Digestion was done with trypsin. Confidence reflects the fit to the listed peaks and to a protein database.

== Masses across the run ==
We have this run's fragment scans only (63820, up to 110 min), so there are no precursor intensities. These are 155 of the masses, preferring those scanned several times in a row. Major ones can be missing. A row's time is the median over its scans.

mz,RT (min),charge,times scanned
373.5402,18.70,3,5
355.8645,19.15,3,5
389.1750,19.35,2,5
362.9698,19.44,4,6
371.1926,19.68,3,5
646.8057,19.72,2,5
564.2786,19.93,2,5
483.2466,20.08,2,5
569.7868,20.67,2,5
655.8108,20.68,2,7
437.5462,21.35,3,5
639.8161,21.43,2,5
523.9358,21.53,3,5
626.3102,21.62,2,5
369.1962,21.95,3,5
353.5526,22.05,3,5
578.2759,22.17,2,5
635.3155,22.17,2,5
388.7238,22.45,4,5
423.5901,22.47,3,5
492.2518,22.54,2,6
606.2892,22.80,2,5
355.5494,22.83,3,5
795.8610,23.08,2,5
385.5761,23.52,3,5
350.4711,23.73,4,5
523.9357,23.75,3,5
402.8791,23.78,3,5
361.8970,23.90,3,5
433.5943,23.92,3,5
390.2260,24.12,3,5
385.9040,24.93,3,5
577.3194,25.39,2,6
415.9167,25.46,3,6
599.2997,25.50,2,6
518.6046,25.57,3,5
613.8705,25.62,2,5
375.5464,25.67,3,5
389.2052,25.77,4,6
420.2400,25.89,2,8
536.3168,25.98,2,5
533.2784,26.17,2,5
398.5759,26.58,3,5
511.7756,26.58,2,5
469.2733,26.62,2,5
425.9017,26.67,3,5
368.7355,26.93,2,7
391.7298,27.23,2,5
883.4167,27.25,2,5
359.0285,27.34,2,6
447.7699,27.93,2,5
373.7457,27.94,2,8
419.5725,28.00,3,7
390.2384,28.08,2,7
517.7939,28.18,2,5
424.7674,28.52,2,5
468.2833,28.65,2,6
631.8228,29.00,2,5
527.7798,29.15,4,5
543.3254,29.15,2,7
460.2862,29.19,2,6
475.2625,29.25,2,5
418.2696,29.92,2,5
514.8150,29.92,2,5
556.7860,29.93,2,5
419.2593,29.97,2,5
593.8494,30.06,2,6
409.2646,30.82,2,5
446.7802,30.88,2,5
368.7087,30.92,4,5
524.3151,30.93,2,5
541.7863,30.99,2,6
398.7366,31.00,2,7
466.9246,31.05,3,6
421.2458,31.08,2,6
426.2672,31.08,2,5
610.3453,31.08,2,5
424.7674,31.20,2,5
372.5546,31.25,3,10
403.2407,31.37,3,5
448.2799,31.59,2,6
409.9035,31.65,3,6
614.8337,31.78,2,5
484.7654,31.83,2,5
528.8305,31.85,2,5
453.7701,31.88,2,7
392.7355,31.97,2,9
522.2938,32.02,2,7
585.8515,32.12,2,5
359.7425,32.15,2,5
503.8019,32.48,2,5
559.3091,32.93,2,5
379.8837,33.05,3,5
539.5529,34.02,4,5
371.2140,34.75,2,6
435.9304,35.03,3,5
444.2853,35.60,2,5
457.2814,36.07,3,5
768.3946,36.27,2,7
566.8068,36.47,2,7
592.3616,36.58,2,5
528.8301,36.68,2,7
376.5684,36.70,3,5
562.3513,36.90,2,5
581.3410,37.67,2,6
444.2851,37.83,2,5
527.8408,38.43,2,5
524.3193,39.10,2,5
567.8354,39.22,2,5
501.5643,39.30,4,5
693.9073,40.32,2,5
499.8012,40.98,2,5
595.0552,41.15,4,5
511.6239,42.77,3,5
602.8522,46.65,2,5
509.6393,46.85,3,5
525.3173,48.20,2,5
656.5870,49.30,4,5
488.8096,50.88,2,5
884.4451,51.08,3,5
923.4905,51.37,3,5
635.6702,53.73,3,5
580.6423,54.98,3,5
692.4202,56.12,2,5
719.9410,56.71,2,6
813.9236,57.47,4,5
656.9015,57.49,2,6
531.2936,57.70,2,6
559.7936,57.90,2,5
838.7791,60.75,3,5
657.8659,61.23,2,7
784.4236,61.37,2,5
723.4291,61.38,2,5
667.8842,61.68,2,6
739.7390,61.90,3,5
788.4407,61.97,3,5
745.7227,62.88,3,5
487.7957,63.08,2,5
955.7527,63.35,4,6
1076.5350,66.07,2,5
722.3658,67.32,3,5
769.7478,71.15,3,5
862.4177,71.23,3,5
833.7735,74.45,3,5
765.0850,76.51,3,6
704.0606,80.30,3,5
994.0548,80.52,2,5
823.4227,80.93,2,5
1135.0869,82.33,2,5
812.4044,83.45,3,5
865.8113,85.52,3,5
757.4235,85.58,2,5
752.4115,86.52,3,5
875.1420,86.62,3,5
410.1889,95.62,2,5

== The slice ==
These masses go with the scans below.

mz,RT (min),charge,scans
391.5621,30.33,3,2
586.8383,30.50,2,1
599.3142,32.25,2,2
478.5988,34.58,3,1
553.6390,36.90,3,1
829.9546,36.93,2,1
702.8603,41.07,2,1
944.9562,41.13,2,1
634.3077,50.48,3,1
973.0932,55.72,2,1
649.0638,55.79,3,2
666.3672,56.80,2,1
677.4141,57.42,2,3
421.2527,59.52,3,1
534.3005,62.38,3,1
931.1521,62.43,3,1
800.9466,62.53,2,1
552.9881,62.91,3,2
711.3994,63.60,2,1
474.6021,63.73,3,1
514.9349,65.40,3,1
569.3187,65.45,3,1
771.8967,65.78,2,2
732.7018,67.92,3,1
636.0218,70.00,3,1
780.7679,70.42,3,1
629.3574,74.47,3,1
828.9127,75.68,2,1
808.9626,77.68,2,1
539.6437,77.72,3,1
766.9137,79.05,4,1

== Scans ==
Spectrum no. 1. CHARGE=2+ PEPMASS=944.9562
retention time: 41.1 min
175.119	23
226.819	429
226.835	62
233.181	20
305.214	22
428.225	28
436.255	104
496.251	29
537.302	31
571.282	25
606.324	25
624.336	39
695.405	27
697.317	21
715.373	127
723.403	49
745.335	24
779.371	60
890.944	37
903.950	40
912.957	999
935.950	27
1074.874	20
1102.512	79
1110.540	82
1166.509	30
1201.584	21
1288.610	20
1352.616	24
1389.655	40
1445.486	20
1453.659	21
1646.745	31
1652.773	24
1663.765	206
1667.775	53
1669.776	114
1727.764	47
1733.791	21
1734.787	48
First choice: [TMTpro]-MTSVGSQDTTGPM[Oxidation]TR
Estimated confidence: high, 90%
Explained peaks:
* 912.96 = precursor-64^2+
* 715.37 = y_7-64
* 436.26 = b_1
* 1110.54 = b_8
* 1102.51 = y_11-64
* 779.37 = y_7
* 723.40 = b_4
* 1389.66 = y_14-64
* 624.34 = b_3
* 537.30 = b_2
* 1166.51 = y_11
* 935.95 = precursor-18^2+
* 695.41 = a_4
* 606.32 = b_3-18
* 1352.62 = y_13
* 175.12 = y_1
* 305.21 = intact tag
* 1201.58 = y_12-64
* 1453.66 = y_14
* 1288.61 = y_13-64

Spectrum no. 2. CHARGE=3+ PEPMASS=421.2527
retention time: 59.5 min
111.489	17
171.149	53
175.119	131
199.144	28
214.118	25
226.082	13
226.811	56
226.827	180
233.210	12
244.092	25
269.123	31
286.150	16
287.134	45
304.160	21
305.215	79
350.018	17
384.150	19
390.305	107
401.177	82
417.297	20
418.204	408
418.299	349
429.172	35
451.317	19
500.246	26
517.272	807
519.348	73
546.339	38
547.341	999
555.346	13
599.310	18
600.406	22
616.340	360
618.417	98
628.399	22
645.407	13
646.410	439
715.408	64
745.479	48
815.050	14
First choice: [TMTpro]-LEVVVNER
Estimated confidence: very high, 99%
Explained peaks:
* 547.34 = b_2
* 517.27 = y_4
* 646.41 = b_3
* 418.20 = y_3
* 616.34 = y_5
* 418.30 = b_1
* 175.12 = y_1
* 390.31 = a_1
* 618.42 = a_3
* 401.18 = y_3-17
* 305.22 = intact tag
* 519.35 = a_2
* 715.41 = y_6
* 171.15 = int. VV-28
* 745.48 = b_4
* 287.13 = y_2-17
* 199.14 = int. VV
* 500.25 = y_4-17
* 244.09 = int. NE
* 214.12 = int. VN
* 628.40 = b_3-18
* 304.16 = y_2
* 599.31 = y_5-17
* 286.15 = y_2-18
* 226.08 = int. NE-18

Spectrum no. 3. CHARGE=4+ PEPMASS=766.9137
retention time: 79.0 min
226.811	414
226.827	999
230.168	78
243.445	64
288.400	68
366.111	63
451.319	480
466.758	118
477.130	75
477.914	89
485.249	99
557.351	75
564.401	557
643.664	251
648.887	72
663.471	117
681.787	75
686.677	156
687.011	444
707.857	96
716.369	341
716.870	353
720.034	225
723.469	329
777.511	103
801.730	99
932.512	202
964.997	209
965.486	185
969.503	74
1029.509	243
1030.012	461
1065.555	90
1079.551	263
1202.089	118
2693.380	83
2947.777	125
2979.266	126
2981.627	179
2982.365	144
First choice: [TMTpro]-NREIDMRPDPITADEVMNVIK[TMTpro]
Estimated confidence: high, 90%
Explained peaks:
* 564.40 = y_2
* 451.32 = y_1
* 1030.01 = b_15^2+ 13C
* 716.87 = b_9^2+ 13C
* 716.37 = b_9^2+
* 643.66 = b_14^3+
* 1029.51 = b_15^2+
* 965.00 = b_14^2+
* 932.51 = b_5
* 686.68 = b_15^3+
* 466.76 = b_5^2+
* 663.47 = y_3
* 777.51 = y_4
* 707.86 = b_9-17^2+
* 477.91 = b_9^3+
* 557.35 = b_2-18

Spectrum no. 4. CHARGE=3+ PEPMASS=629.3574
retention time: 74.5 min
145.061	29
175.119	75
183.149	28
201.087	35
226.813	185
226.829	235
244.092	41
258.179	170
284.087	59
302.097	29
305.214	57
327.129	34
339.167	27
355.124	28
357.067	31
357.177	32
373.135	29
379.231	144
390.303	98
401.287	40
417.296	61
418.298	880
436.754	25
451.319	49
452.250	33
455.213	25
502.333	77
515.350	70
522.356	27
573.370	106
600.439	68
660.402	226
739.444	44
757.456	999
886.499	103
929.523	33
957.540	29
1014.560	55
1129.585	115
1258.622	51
First choice: [TMTpro]-LPIEN[Deamidated]GAEPSATLIR
Estimated confidence: very high, 98%
Explained peaks:
* 757.46 = y_7
* 418.30 = b_1
* 660.40 = y_6
* 379.23 = y_7^2+
* 573.37 = y_5
* 886.50 = y_8
* 390.30 = a_1
* 502.33 = y_4
* 175.12 = y_1
* 515.35 = b_2
* 600.44 = a_3
* 284.09 = int. EN[Deamidated]G-18
* 305.21 = intact tag
* 1014.56 = y_10
* 1258.62 = y_12
* 739.44 = y_7-18
* 244.09 = int. N[Deamidated]GA
* 401.29 = y_3
* 201.09 = int. AE
* 929.52 = b_6
* 357.18 = int. PSAT
* 957.54 = y_9
* 302.10 = int. EN[Deamidated]G
* 373.14 = int. EN[Deamidated]GA
* 455.21 = int. PIEN[Deamidated]

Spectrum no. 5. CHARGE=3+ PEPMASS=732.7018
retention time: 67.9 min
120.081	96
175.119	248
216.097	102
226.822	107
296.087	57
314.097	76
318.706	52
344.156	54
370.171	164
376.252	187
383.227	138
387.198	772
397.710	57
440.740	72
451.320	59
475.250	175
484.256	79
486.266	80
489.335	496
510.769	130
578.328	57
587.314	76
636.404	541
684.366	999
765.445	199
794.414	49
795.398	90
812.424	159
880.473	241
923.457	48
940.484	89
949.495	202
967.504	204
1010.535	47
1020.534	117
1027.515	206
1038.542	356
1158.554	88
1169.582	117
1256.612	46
First choice: [TMTpro]-ALFEDSAMSQQPTVPDR
Estimated confidence: very high, 99%
Explained peaks:
* 684.37 = y_6
* 387.20 = y_3
* 636.40 = b_3
* 489.34 = b_2
* 1038.54 = b_7
* 175.12 = y_1
* 880.47 = b_5
* 1027.52 = y_9
* 967.50 = b_6
* 949.50 = b_6-18
* 765.45 = b_4
* 376.25 = b_1
* 370.17 = y_3-17
* 812.42 = y_7
* 1169.58 = b_8
* 1020.53 = b_7-18
* 216.10 = int. SQ
* 120.08 = Imm-F
* 795.40 = y_7-17
* 940.48 = y_8
* 1158.55 = y_10
* 486.27 = y_4
* 587.31 = y_5
* 397.71 = y_7-18^2+
* 344.16 = int. SQQ
* 794.41 = y_7-18
* 923.46 = y_8-17
* 1256.61 = b_9

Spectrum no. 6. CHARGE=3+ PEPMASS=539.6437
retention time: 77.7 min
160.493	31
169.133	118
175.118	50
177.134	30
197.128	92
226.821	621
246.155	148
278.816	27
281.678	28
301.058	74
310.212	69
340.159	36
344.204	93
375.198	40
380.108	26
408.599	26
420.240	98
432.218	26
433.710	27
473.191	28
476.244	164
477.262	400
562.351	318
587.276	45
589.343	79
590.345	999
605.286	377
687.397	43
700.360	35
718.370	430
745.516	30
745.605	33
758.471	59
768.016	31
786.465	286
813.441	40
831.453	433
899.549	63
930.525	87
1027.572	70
First choice: [TMTpro]-DGIPVLLETEAR
Estimated confidence: very high, 99%
Explained peaks:
* 590.35 = b_3
* 831.45 = y_7
* 718.37 = y_6
* 477.26 = b_2
* 605.29 = y_5
* 562.35 = a_3
* 786.47 = b_5
* 476.24 = y_4
* 246.16 = y_2
* 169.13 = int. PV-28
* 420.24 = b_1
* 197.13 = int. PV
* 930.53 = y_8
* 1027.57 = y_9
* 310.21 = int. IPV
* 899.55 = b_6
* 758.47 = a_5
* 175.12 = y_1
* 587.28 = y_5-18
* 687.40 = b_4
* 375.20 = y_3
* 813.44 = y_7-18
* 700.36 = y_6-18

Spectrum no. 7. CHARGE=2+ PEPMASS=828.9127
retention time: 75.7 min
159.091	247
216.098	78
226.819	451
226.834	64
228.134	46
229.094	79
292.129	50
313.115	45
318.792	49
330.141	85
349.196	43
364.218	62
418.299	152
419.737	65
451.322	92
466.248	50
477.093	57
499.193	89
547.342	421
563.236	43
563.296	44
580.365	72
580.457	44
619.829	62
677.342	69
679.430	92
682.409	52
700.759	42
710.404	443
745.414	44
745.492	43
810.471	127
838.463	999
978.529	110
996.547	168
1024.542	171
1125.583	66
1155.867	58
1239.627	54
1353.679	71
First choice: [TMTpro]-LEYQWTNNIGD
Estimated confidence: very high, 99%
Explained peaks:
* 838.46 = b_4
* 710.40 = b_3
* 547.34 = b_2
* 159.09 = Imm-W
* 1024.54 = b_5
* 996.55 = a_5
* 418.30 = b_1
* 810.47 = a_4
* 330.14 = int. TNN
* 229.09 = int. NN
* 216.10 = int. TN
* 1353.68 = b_8
* 1125.58 = b_6
* 1239.63 = b_7
* 682.41 = a_3
* 292.13 = int. YQ
* 228.13 = int. NI

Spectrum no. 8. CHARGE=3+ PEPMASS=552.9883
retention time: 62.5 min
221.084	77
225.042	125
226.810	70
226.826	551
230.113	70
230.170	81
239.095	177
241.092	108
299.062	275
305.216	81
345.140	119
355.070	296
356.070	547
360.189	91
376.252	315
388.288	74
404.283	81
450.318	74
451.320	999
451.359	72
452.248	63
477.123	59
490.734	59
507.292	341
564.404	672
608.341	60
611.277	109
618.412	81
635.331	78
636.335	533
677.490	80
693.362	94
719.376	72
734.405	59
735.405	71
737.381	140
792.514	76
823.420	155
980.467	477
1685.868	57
First choice: [TMTpro]-AMETQDIIK[TMTpro]
Estimated confidence: very high, 99%
Explained peaks:
* 451.32 = y_1
* 564.40 = y_2
* 636.34 = b_3
* 980.47 = b_6
* 507.29 = b_2
* 376.25 = b_1
* 737.38 = b_4
* 345.14 = int. TQD
* 305.22 = intact tag
* 677.49 = y_3
* 792.51 = y_4
* 719.38 = b_4-18
* 230.11 = int. TQ
* 608.34 = a_3

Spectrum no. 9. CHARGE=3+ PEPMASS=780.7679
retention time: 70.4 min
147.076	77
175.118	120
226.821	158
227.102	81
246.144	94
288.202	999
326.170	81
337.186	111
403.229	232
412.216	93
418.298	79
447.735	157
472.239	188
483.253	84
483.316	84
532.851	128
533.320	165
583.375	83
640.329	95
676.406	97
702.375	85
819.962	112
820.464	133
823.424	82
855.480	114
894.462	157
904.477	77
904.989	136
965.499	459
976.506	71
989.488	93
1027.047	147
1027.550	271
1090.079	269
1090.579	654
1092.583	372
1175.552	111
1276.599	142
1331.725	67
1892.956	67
First choice: [TMTpro]-LDK[TMTpro]VTGETGEAIDDLR
Estimated confidence: very high, 99%
Explained peaks:
* 288.20 = y_2
* 1027.55 = b_14^2+ 13C
* 403.23 = y_3
* 533.32 = b_2
* 1027.05 = b_14^2+
* 1276.60 = y_12
* 820.46 = b_10^2+ 13C
* 532.85 = b_4^2+
* 175.12 = y_1
* 855.48 = b_11^2+
* 819.96 = b_10^2+
* 1175.55 = y_11
* 676.41 = b_7^2+
* 989.49 = y_9
* 702.38 = y_6
* 483.32 = b_3^2+
* 583.38 = b_5^2+
* 418.30 = b_1

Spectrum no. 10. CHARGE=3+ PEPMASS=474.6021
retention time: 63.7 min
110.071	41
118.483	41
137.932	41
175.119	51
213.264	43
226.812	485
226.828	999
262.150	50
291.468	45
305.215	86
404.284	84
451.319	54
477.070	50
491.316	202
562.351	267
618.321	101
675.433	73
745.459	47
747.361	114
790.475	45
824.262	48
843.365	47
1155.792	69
First choice: [TMTpro]-VSALENSLER
Estimated confidence: very high, 99%
Explained peaks:
* 562.35 = b_3
* 491.32 = b_2
* 747.36 = y_6
* 618.32 = y_5
* 305.22 = intact tag
* 404.28 = b_1
* 675.43 = b_4
* 175.12 = y_1

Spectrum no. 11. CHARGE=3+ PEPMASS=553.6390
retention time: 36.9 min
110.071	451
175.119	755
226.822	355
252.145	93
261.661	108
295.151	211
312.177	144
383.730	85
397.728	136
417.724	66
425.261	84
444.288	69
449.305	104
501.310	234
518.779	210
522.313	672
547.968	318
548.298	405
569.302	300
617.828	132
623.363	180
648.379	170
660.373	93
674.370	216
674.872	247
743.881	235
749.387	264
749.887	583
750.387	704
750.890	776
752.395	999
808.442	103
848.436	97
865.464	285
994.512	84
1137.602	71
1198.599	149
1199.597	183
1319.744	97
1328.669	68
First choice: [TMTpro]-RGFEGGQTPLHR
Estimated confidence: very high, 99%
Explained peaks:
* 175.12 = y_1
* 522.31 = y_4
* 110.07 = Imm-H
* 548.30 = precursor-17^3+ 13C
* 547.97 = precursor-17^3+
* 569.30 = b_8^2+
* 865.46 = y_8
* 674.87 = b_10^2+ 13C
* 501.31 = b_2-17
* 674.37 = b_10^2+
* 295.15 = y_2-17
* 518.78 = b_7^2+
* 1199.60 = y_11 13C
* 623.36 = y_5
* 648.38 = b_3-17
* 1198.60 = y_11
* 312.18 = y_2
* 397.73 = b_4^2+
* 617.83 = b_9^2+
* 261.66 = y_4^2+
* 808.44 = y_7
* 848.44 = y_8-17
* 994.51 = y_9
* 425.26 = y_3
* 1137.60 = b_8
* 417.72 = b_5-17^2+

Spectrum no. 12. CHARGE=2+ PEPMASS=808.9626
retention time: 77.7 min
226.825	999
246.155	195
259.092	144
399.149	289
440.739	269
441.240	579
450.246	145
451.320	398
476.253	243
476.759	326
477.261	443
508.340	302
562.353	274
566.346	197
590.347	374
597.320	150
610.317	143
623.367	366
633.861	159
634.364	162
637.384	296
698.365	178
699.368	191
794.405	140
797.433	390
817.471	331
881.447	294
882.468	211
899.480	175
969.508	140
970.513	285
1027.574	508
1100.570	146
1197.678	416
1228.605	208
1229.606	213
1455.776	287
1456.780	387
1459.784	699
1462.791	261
Same neutral mass as scan 6, in a different charge state and at about the same time. The peaks in common include scan 6's b_2, b_3, y_2 and y_9.
First choice: [TMTpro]-DGIPVLLETEAR
Estimated confidence: high, 90%
Explained peaks:
* 1027.57 = y_9
* 477.26 = b_2
* 1197.68 = y_11
* 590.35 = b_3
* 562.35 = a_3
* 246.16 = y_2

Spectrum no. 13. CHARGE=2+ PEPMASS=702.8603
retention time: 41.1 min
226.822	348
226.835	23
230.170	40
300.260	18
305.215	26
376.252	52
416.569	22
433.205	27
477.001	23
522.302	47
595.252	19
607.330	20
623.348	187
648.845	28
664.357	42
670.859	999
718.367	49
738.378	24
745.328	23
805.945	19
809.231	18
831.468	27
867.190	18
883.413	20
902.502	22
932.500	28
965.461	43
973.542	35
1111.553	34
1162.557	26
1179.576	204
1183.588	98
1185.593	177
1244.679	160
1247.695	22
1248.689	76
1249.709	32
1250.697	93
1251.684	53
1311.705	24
First choice: [TMTpro]-ASGM[Oxidation]DTLYAR
Estimated confidence: high, 90%
Explained peaks:
* 670.86 = precursor-64^2+
* 623.35 = y_5
* 376.25 = b_1
* 718.37 = b_5-64
* 522.30 = y_4
* 965.46 = y_9-64
* 932.50 = b_7-64
* 305.22 = intact tag
* 738.38 = y_6
* 883.41 = b_6

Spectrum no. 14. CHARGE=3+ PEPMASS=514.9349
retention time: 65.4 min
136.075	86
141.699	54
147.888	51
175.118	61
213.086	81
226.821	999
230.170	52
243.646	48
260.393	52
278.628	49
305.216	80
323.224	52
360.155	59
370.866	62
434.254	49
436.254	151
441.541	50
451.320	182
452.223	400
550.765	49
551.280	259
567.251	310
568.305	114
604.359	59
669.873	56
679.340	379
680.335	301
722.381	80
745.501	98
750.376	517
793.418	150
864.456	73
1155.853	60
First choice: [TMTpro]-MDQALLDGGYR
Estimated confidence: very high, 99%
Explained peaks:
* 750.38 = b_4
* 452.22 = y_4
* 679.34 = b_3
* 567.25 = y_5
* 680.34 = y_6
* 551.28 = b_2
* 436.25 = b_1
* 793.42 = y_7
* 136.08 = Imm-Y
* 722.38 = a_4
* 305.22 = intact tag
* 864.46 = y_8
* 175.12 = y_1

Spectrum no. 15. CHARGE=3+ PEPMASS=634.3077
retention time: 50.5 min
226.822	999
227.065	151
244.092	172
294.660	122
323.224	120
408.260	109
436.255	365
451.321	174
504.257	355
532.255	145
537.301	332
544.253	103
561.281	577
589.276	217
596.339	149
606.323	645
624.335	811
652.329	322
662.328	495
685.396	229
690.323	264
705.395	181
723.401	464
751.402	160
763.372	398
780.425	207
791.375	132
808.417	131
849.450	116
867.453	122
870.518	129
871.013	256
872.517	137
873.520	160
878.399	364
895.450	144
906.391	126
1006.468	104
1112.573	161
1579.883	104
Against scan 1, the neutral mass is about 12.00 Da heavier. Recurring here: that scan's b_1, b_2, b_3 and b_4.
First choice: [TMTpro]-MTSVGS[Formyl]QDTTGPMTR
Estimated confidence: moderate, 80%
Explained peaks:
* 624.34 = b_3
* 606.32 = b_3-18
* 561.28 = y_5
* 662.33 = y_6
* 723.40 = b_4
* 763.37 = y_7
* 436.26 = b_1
* 878.40 = y_8
* 504.26 = y_4
* 537.30 = b_2
* 780.43 = b_5
* 705.40 = b_4-18
* 244.09 = int. S[Formyl]Q
* 596.34 = a_3
* 895.45 = b_6
* 867.45 = a_6
* 408.26 = a_1
* 1006.47 = y_9
* 544.25 = y_5-17

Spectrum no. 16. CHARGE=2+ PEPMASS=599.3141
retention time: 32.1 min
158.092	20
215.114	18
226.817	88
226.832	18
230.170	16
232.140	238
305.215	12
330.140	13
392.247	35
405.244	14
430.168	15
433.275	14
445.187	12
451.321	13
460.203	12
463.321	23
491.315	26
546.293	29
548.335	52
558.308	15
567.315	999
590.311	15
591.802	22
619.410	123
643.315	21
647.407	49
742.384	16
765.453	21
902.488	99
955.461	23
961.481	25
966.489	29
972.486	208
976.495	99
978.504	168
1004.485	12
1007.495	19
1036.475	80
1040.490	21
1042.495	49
First choice: [TMTpro]-SVGVM[Oxidation]GDGR
Estimated confidence: very high, 99%
Explained peaks:
* 567.32 = precursor-64^2+
* 232.14 = y_2
* 619.41 = a_4
* 902.49 = b_7-64
* 548.34 = b_3
* 647.41 = b_4
* 392.25 = b_1
* 966.49 = b_7
* 491.32 = b_2
* 463.32 = a_2
* 643.32 = y_7-64
* 158.09 = y_1-17
* 215.11 = y_2-17
* 742.38 = y_8-64
* 590.31 = precursor-18^2+
* 330.14 = y_3-17
* 305.22 = intact tag

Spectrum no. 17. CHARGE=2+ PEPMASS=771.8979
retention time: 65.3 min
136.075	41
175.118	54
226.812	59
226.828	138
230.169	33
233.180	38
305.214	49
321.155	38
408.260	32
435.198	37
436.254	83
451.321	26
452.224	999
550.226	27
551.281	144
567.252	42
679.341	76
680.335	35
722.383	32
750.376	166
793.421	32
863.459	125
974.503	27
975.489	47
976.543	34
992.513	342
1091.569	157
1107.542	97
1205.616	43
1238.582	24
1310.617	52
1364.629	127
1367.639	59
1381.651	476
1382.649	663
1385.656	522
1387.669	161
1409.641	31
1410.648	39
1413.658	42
The same neutral mass as scan 14, at another charge and at about the same time. Recurring here: that scan's b_2, b_3, b_4, y_1, y_4, y_5, y_6 and y_7.
First choice: [TMTpro]-MDQALLDGGYR
Estimated confidence: very high, 99%
Explained peaks:
* 452.22 = y_4
* 992.51 = y_9
* 750.38 = b_4
* 1091.57 = b_7
* 551.28 = b_2
* 863.46 = b_5
* 1107.54 = y_10
* 436.25 = b_1
* 679.34 = b_3
* 175.12 = y_1
* 305.21 = intact tag
* 975.49 = y_9-17
* 1205.62 = b_9
* 567.25 = y_5
* 136.08 = Imm-Y
* 321.16 = y_2-17
* 435.20 = y_4-17
* 680.34 = y_6
* 976.54 = b_6
* 722.38 = a_4
* 793.42 = y_7
* 408.26 = a_1
* 974.50 = y_9-18
* 550.23 = y_5-17

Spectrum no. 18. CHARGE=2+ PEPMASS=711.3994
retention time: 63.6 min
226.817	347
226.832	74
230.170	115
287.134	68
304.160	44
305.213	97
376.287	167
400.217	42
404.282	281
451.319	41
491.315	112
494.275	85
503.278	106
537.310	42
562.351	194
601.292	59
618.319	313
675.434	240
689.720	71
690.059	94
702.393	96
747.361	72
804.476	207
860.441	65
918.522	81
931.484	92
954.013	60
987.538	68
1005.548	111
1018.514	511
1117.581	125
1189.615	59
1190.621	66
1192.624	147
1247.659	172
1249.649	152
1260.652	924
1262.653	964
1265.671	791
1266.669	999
Same neutral mass as scan 10, in a different charge state and at about the same time. Recurring here: scan 10's b_1, b_2, b_3, b_4, y_5 and y_6.
First choice: [TMTpro]-VSALENSLER
Estimated confidence: very high, 99%
Explained peaks:
* 1018.51 = y_9
* 618.32 = y_5
* 404.28 = b_1
* 675.43 = b_4
* 804.48 = b_5
* 562.35 = b_3
* 376.29 = a_1
* 491.32 = b_2
* 1005.55 = b_7
* 305.21 = intact tag
* 702.39 = precursor-18^2+
* 931.48 = y_8
* 918.52 = b_6
* 747.36 = y_6
* 287.13 = y_2-17
* 987.54 = b_7-18
* 860.44 = y_7
* 601.29 = y_5-17
* 304.16 = y_2
* 400.22 = y_3-17

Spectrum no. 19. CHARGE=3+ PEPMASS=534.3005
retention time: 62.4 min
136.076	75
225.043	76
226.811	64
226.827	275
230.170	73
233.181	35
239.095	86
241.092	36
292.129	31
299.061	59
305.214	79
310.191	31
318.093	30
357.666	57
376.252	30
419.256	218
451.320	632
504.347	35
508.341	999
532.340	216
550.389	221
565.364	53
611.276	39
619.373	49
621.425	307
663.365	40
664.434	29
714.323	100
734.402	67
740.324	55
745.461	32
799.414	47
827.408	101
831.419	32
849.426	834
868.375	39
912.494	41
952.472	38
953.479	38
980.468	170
First choice: [TMTpro]-NLSDDMIGK[TMTpro]
Estimated confidence: very high, 99%
Explained peaks:
* 508.34 = y_2
* 849.43 = b_5
* 451.32 = y_1
* 621.43 = y_3
* 419.26 = b_1
* 532.34 = b_2
* 980.47 = b_6
* 305.21 = intact tag
* 734.40 = b_4
* 619.37 = b_3
* 953.48 = a_6 13C
* 952.47 = a_6
* 504.35 = a_2
* 831.42 = b_5-18
* 318.09 = int. SDD

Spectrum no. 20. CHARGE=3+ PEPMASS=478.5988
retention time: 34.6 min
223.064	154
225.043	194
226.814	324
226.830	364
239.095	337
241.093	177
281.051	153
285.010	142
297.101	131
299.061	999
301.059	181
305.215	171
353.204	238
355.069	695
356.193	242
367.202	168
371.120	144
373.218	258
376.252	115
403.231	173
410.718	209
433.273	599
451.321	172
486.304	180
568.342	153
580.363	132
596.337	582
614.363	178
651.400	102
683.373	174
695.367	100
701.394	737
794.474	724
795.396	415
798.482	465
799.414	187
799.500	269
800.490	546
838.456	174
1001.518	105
First choice: [TMTpro]-QYHSQLPTR
Estimated confidence: very high, 99%
Explained peaks:
* 701.39 = y_6
* 433.27 = b_1
* 596.34 = b_2
* 373.22 = y_3
* 356.19 = y_3-17
* 410.72 = b_4^2+
* 486.30 = y_4
* 614.36 = y_5
* 838.46 = y_7
* 305.22 = intact tag
* 367.20 = b_3^2+
* 568.34 = a_2
* 1001.52 = y_8

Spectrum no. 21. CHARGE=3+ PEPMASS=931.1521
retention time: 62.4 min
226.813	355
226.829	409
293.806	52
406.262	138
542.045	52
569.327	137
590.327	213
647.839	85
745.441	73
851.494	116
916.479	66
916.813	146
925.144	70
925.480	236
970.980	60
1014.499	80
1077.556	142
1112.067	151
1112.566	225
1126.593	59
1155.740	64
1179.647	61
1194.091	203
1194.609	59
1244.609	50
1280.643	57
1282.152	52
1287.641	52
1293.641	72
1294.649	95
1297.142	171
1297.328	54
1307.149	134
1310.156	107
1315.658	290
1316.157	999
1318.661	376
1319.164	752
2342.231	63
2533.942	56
First choice: [TMTpro]-TYPVTSNTTVEDRGDVLVYTTR
Estimated confidence: high, 90%
Explained peaks:
* 925.48 = precursor-17^3+
* 1112.57 = y_20^2+ 13C
* 590.33 = y_10^2+
* 1112.07 = y_20^2+
* 406.26 = b_1
* 569.33 = b_2
* 851.49 = y_7
* 647.84 = y_11^2+
* 925.14 = precursor-18^3+
* 1179.65 = y_10
* 970.98 = b_15^2+
* 1126.59 = b_18^2+

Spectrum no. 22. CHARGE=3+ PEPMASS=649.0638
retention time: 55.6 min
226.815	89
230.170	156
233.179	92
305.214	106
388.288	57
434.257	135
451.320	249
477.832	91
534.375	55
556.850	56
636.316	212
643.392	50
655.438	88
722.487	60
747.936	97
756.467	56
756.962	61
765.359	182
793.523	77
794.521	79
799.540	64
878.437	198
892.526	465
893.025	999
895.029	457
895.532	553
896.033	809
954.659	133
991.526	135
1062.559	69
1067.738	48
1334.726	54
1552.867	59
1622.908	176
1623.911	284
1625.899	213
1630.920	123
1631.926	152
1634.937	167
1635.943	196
First choice: [TMTpro]-ESDELIAK[TMTpro]K[TMTpro]
Estimated confidence: very high, 99%
Explained peaks:
* 451.32 = y_1
* 636.32 = b_3
* 878.44 = b_5
* 765.36 = b_4
* 434.26 = b_1
* 991.53 = b_6
* 954.66 = y_3
* 305.21 = intact tag
* 747.94 = b_8^2+
* 477.83 = y_3^2+
* 655.44 = y_6^2+
* 1062.56 = b_7
* 756.96 = y_8^2+ 13C
* 756.47 = y_8^2+
* 534.38 = y_4^2+
* 643.39 = precursor-17^3+
* 1067.74 = y_4

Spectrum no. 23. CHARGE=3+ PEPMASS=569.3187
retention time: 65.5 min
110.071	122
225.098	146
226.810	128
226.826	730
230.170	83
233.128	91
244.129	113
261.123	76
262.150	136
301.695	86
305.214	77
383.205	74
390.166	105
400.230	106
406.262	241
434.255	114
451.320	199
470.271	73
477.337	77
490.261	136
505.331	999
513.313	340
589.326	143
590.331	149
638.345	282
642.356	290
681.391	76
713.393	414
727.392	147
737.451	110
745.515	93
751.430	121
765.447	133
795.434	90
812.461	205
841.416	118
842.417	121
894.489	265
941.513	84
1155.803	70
First choice: [TMTpro]-TVPYEVAEIRPQ
Estimated confidence: very high, 99%
Explained peaks:
* 505.33 = b_2
* 713.39 = y_6
* 513.31 = y_4
* 642.36 = y_5
* 894.49 = b_5
* 406.26 = b_1
* 812.46 = y_7
* 765.45 = b_4
* 244.13 = y_2
* 737.45 = a_4
* 400.23 = y_3
* 390.17 = int. PYE
* 233.13 = int. PY-28
* 795.43 = y_7-17
* 941.51 = y_8
* 305.21 = intact tag
* 477.34 = a_2
* 261.12 = int. PY
* 383.21 = y_3-17
* 470.27 = int. AEIR

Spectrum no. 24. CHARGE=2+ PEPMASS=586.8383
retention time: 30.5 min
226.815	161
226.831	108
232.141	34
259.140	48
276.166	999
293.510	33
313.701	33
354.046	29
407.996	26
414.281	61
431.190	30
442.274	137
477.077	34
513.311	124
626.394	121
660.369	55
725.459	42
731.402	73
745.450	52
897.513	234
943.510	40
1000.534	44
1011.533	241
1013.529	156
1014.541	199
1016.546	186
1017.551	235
First choice: [TMTpro]-HAIVGDTR
Estimated confidence: very high, 98%
Explained peaks:
* 276.17 = y_2
* 897.51 = b_6
* 442.27 = b_1
* 513.31 = b_2
* 626.39 = b_3
* 731.40 = y_7
* 414.28 = a_1
* 660.37 = y_6
* 259.14 = y_2-17
* 725.46 = b_4
* 431.19 = y_4-17

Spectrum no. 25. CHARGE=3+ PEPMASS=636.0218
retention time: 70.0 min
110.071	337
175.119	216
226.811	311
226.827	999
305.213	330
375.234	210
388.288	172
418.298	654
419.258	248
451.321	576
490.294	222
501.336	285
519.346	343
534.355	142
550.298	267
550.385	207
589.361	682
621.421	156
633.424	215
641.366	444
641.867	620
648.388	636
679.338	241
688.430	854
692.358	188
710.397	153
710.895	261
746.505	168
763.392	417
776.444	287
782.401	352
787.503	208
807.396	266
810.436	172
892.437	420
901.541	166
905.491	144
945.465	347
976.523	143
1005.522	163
First choice: [TMTpro]-QGVVVNIEATTDSIR
Estimated confidence: very high, 99%
Explained peaks:
* 688.43 = b_4
* 589.36 = b_3
* 892.44 = y_8
* 763.39 = y_7
* 305.21 = intact tag
* 490.29 = b_2
* 175.12 = y_1
* 375.23 = y_3
* 787.50 = b_5
* 692.36 = y_6
* 901.54 = b_6
* 1005.52 = y_9

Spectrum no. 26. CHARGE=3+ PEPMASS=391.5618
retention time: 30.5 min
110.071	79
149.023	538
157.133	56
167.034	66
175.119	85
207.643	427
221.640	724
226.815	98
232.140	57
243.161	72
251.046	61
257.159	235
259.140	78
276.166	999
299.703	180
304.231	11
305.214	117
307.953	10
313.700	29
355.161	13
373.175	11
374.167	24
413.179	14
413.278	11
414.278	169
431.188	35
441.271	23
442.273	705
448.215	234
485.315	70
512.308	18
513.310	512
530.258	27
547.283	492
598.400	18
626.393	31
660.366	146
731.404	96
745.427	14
The same neutral mass as scan 24, in a different charge state and at about the same time. The peaks in common include that scan's b_1, b_2, b_3, y_2, y_6 and y_7.
First choice: [TMTpro]-HAIVGDTR
Estimated confidence: very high, 99%
Explained peaks:
* 276.17 = y_2
* 221.64 = b_1^2+
* 442.27 = b_1
* 513.31 = b_2
* 547.28 = y_5
* 257.16 = b_2^2+
* 448.22 = y_4
* 414.28 = a_1
* 660.37 = y_6
* 305.21 = intact tag
* 731.40 = y_7
* 175.12 = y_1
* 110.07 = Imm-H
* 259.14 = y_2-17
* 485.32 = a_2
* 431.19 = y_4-17
* 626.39 = b_3
* 313.70 = b_3^2+
* 530.26 = y_5-17
* 374.17 = y_3-17
* 598.40 = a_3

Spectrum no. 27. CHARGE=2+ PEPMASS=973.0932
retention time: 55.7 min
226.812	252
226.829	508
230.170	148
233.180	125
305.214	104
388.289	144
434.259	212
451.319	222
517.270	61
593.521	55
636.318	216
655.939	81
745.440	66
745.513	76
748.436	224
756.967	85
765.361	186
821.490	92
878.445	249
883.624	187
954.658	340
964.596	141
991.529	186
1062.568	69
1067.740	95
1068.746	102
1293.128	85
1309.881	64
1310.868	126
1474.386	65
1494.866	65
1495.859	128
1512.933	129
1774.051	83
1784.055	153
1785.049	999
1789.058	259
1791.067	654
The same neutral mass as scan 22, in a different charge state and at about the same time. Shared peaks include scan 22's b_3, b_4, b_5, b_6, b_7, y_1, y_3 and y_4.
First choice: [TMTpro]-ESDELIAK[TMTpro]K[TMTpro]
Estimated confidence: very high, 99%
Explained peaks:
* 954.66 = y_3
* 878.45 = b_5
* 451.32 = y_1
* 636.32 = b_3
* 434.26 = b_1
* 883.62 = y_2
* 765.36 = b_4
* 991.53 = b_6
* 305.21 = intact tag
* 1068.75 = y_4 13C
* 1067.74 = y_4
* 1062.57 = b_7
* 1494.87 = b_8
* 1309.88 = y_6

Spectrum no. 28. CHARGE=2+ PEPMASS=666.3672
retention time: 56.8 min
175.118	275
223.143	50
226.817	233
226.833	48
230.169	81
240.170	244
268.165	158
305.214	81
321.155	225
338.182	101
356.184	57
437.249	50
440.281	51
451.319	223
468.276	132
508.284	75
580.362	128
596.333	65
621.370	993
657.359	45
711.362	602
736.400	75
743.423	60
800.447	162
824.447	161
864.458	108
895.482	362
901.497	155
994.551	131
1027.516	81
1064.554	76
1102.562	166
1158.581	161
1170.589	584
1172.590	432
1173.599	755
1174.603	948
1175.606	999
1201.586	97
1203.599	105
First choice: [TMTpro]-YQDIAVYR
Estimated confidence: very high, 99%
Explained peaks:
* 621.37 = y_5
* 711.36 = b_3
* 895.48 = b_5
* 175.12 = y_1
* 321.16 = y_2-17
* 824.45 = b_4
* 468.28 = b_1
* 994.55 = b_6
* 864.46 = y_7
* 338.18 = y_2
* 305.21 = intact tag
* 508.28 = y_4
* 736.40 = y_6
* 596.33 = b_2
* 440.28 = a_1
* 437.25 = y_3
* 657.36 = precursor-18^2+

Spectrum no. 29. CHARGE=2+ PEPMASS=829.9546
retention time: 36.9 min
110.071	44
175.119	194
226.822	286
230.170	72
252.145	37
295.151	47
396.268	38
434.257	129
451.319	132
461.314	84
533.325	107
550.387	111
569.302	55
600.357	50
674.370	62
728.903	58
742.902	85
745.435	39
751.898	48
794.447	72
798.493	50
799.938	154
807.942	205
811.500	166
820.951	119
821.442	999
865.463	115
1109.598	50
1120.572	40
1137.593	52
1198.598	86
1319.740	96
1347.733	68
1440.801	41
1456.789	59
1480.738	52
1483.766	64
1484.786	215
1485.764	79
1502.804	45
The same neutral mass as scan 11, in a different charge state and at about the same time. The peaks in common include scan 11's b_8, b_8^2+, b_10^2+, y_1, y_8 and y_11.
First choice: [TMTpro]-RGFEGGQTPLHR
Estimated confidence: high, 90%
Explained peaks:
* 821.44 = precursor-17^2+
* 1484.79 = b_11
* 175.12 = y_1
* 820.95 = precursor-18^2+
* 865.46 = y_8
* 1319.74 = a_10
* 1198.60 = y_11
* 742.90 = b_11^2+
* 461.31 = b_1
* 794.45 = b_4
* 1347.73 = b_10
* 674.37 = b_10^2+
* 1456.79 = a_11
* 569.30 = b_8^2+
* 1137.59 = b_8
* 1109.60 = a_8
* 295.15 = y_2-17
* 110.07 = Imm-H
* 1120.57 = b_8-17

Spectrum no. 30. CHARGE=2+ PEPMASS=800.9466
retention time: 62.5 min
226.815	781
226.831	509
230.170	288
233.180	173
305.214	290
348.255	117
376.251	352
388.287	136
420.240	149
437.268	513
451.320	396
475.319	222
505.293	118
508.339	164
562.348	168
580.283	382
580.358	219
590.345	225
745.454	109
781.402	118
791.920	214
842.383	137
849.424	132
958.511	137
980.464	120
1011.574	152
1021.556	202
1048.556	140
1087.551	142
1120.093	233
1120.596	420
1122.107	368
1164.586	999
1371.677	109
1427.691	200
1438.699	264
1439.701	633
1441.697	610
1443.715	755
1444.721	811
Same neutral mass as scan 19, in a different charge state and at about the same time. Recurring here: scan 19's b_5, b_6, y_1 and y_2.
First choice: [TMTpro]-NLSDDMIGK[TMTpro]
Estimated confidence: high, 90%
Explained peaks:
* 451.32 = y_1
* 305.21 = intact tag
* 508.34 = y_2
* 849.42 = b_5
* 980.46 = b_6

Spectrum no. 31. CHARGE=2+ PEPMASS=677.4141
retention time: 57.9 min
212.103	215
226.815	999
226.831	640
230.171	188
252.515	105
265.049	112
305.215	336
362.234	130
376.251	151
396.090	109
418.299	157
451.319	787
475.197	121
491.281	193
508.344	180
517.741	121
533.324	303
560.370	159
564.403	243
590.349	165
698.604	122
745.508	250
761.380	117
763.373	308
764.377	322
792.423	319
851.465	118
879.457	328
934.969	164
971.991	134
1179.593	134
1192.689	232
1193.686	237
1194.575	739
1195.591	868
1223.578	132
First choice: no peptide assigned

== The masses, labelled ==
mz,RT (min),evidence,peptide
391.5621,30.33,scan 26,[TMTpro]-HAIVGDTR
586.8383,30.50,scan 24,[TMTpro]-HAIVGDTR
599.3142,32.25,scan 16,[TMTpro]-SVGVM[Oxidation]GDGR
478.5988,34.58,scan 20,[TMTpro]-QYHSQLPTR
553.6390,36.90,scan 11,[TMTpro]-RGFEGGQTPLHR
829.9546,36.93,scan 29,[TMTpro]-RGFEGGQTPLHR
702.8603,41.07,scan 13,[TMTpro]-ASGM[Oxidation]DTLYAR
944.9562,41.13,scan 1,[TMTpro]-MTSVGSQDTTGPM[Oxidation]TR
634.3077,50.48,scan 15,[TMTpro]-MTSVGS[Formyl]QDTTGPMTR (uncertain)
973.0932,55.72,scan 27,[TMTpro]-ESDELIAK[TMTpro]K[TMTpro]
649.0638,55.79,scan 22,[TMTpro]-ESDELIAK[TMTpro]K[TMTpro]
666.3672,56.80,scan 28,[TMTpro]-YQDIAVYR
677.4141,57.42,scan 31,unknown
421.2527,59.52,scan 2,[TMTpro]-LEVVVNER
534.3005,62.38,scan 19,[TMTpro]-NLSDDMIGK[TMTpro]
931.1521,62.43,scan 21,[TMTpro]-TYPVTSNTTVEDRGDVLVYTTR
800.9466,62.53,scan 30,[TMTpro]-NLSDDMIGK[TMTpro]
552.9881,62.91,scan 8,[TMTpro]-AMETQDIIK[TMTpro]
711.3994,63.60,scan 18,[TMTpro]-VSALENSLER
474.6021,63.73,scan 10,[TMTpro]-VSALENSLER
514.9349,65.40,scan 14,[TMTpro]-MDQALLDGGYR
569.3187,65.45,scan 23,[TMTpro]-TVPYEVAEIRPQ
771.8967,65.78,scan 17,[TMTpro]-MDQALLDGGYR
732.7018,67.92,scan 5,[TMTpro]-ALFEDSAMSQQPTVPDR
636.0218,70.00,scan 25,[TMTpro]-QGVVVNIEATTDSIR
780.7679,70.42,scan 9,[TMTpro]-LDK[TMTpro]VTGETGEAIDDLR
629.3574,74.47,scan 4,[TMTpro]-LPIEN[Deamidated]GAEPSATLIR
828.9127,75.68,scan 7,[TMTpro]-LEYQWTNNIGD
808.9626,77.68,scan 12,[TMTpro]-DGIPVLLETEAR
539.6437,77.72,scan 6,[TMTpro]-DGIPVLLETEAR
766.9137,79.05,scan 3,[TMTpro]-NREIDMRPDPITADEVMNVIK[TMTpro]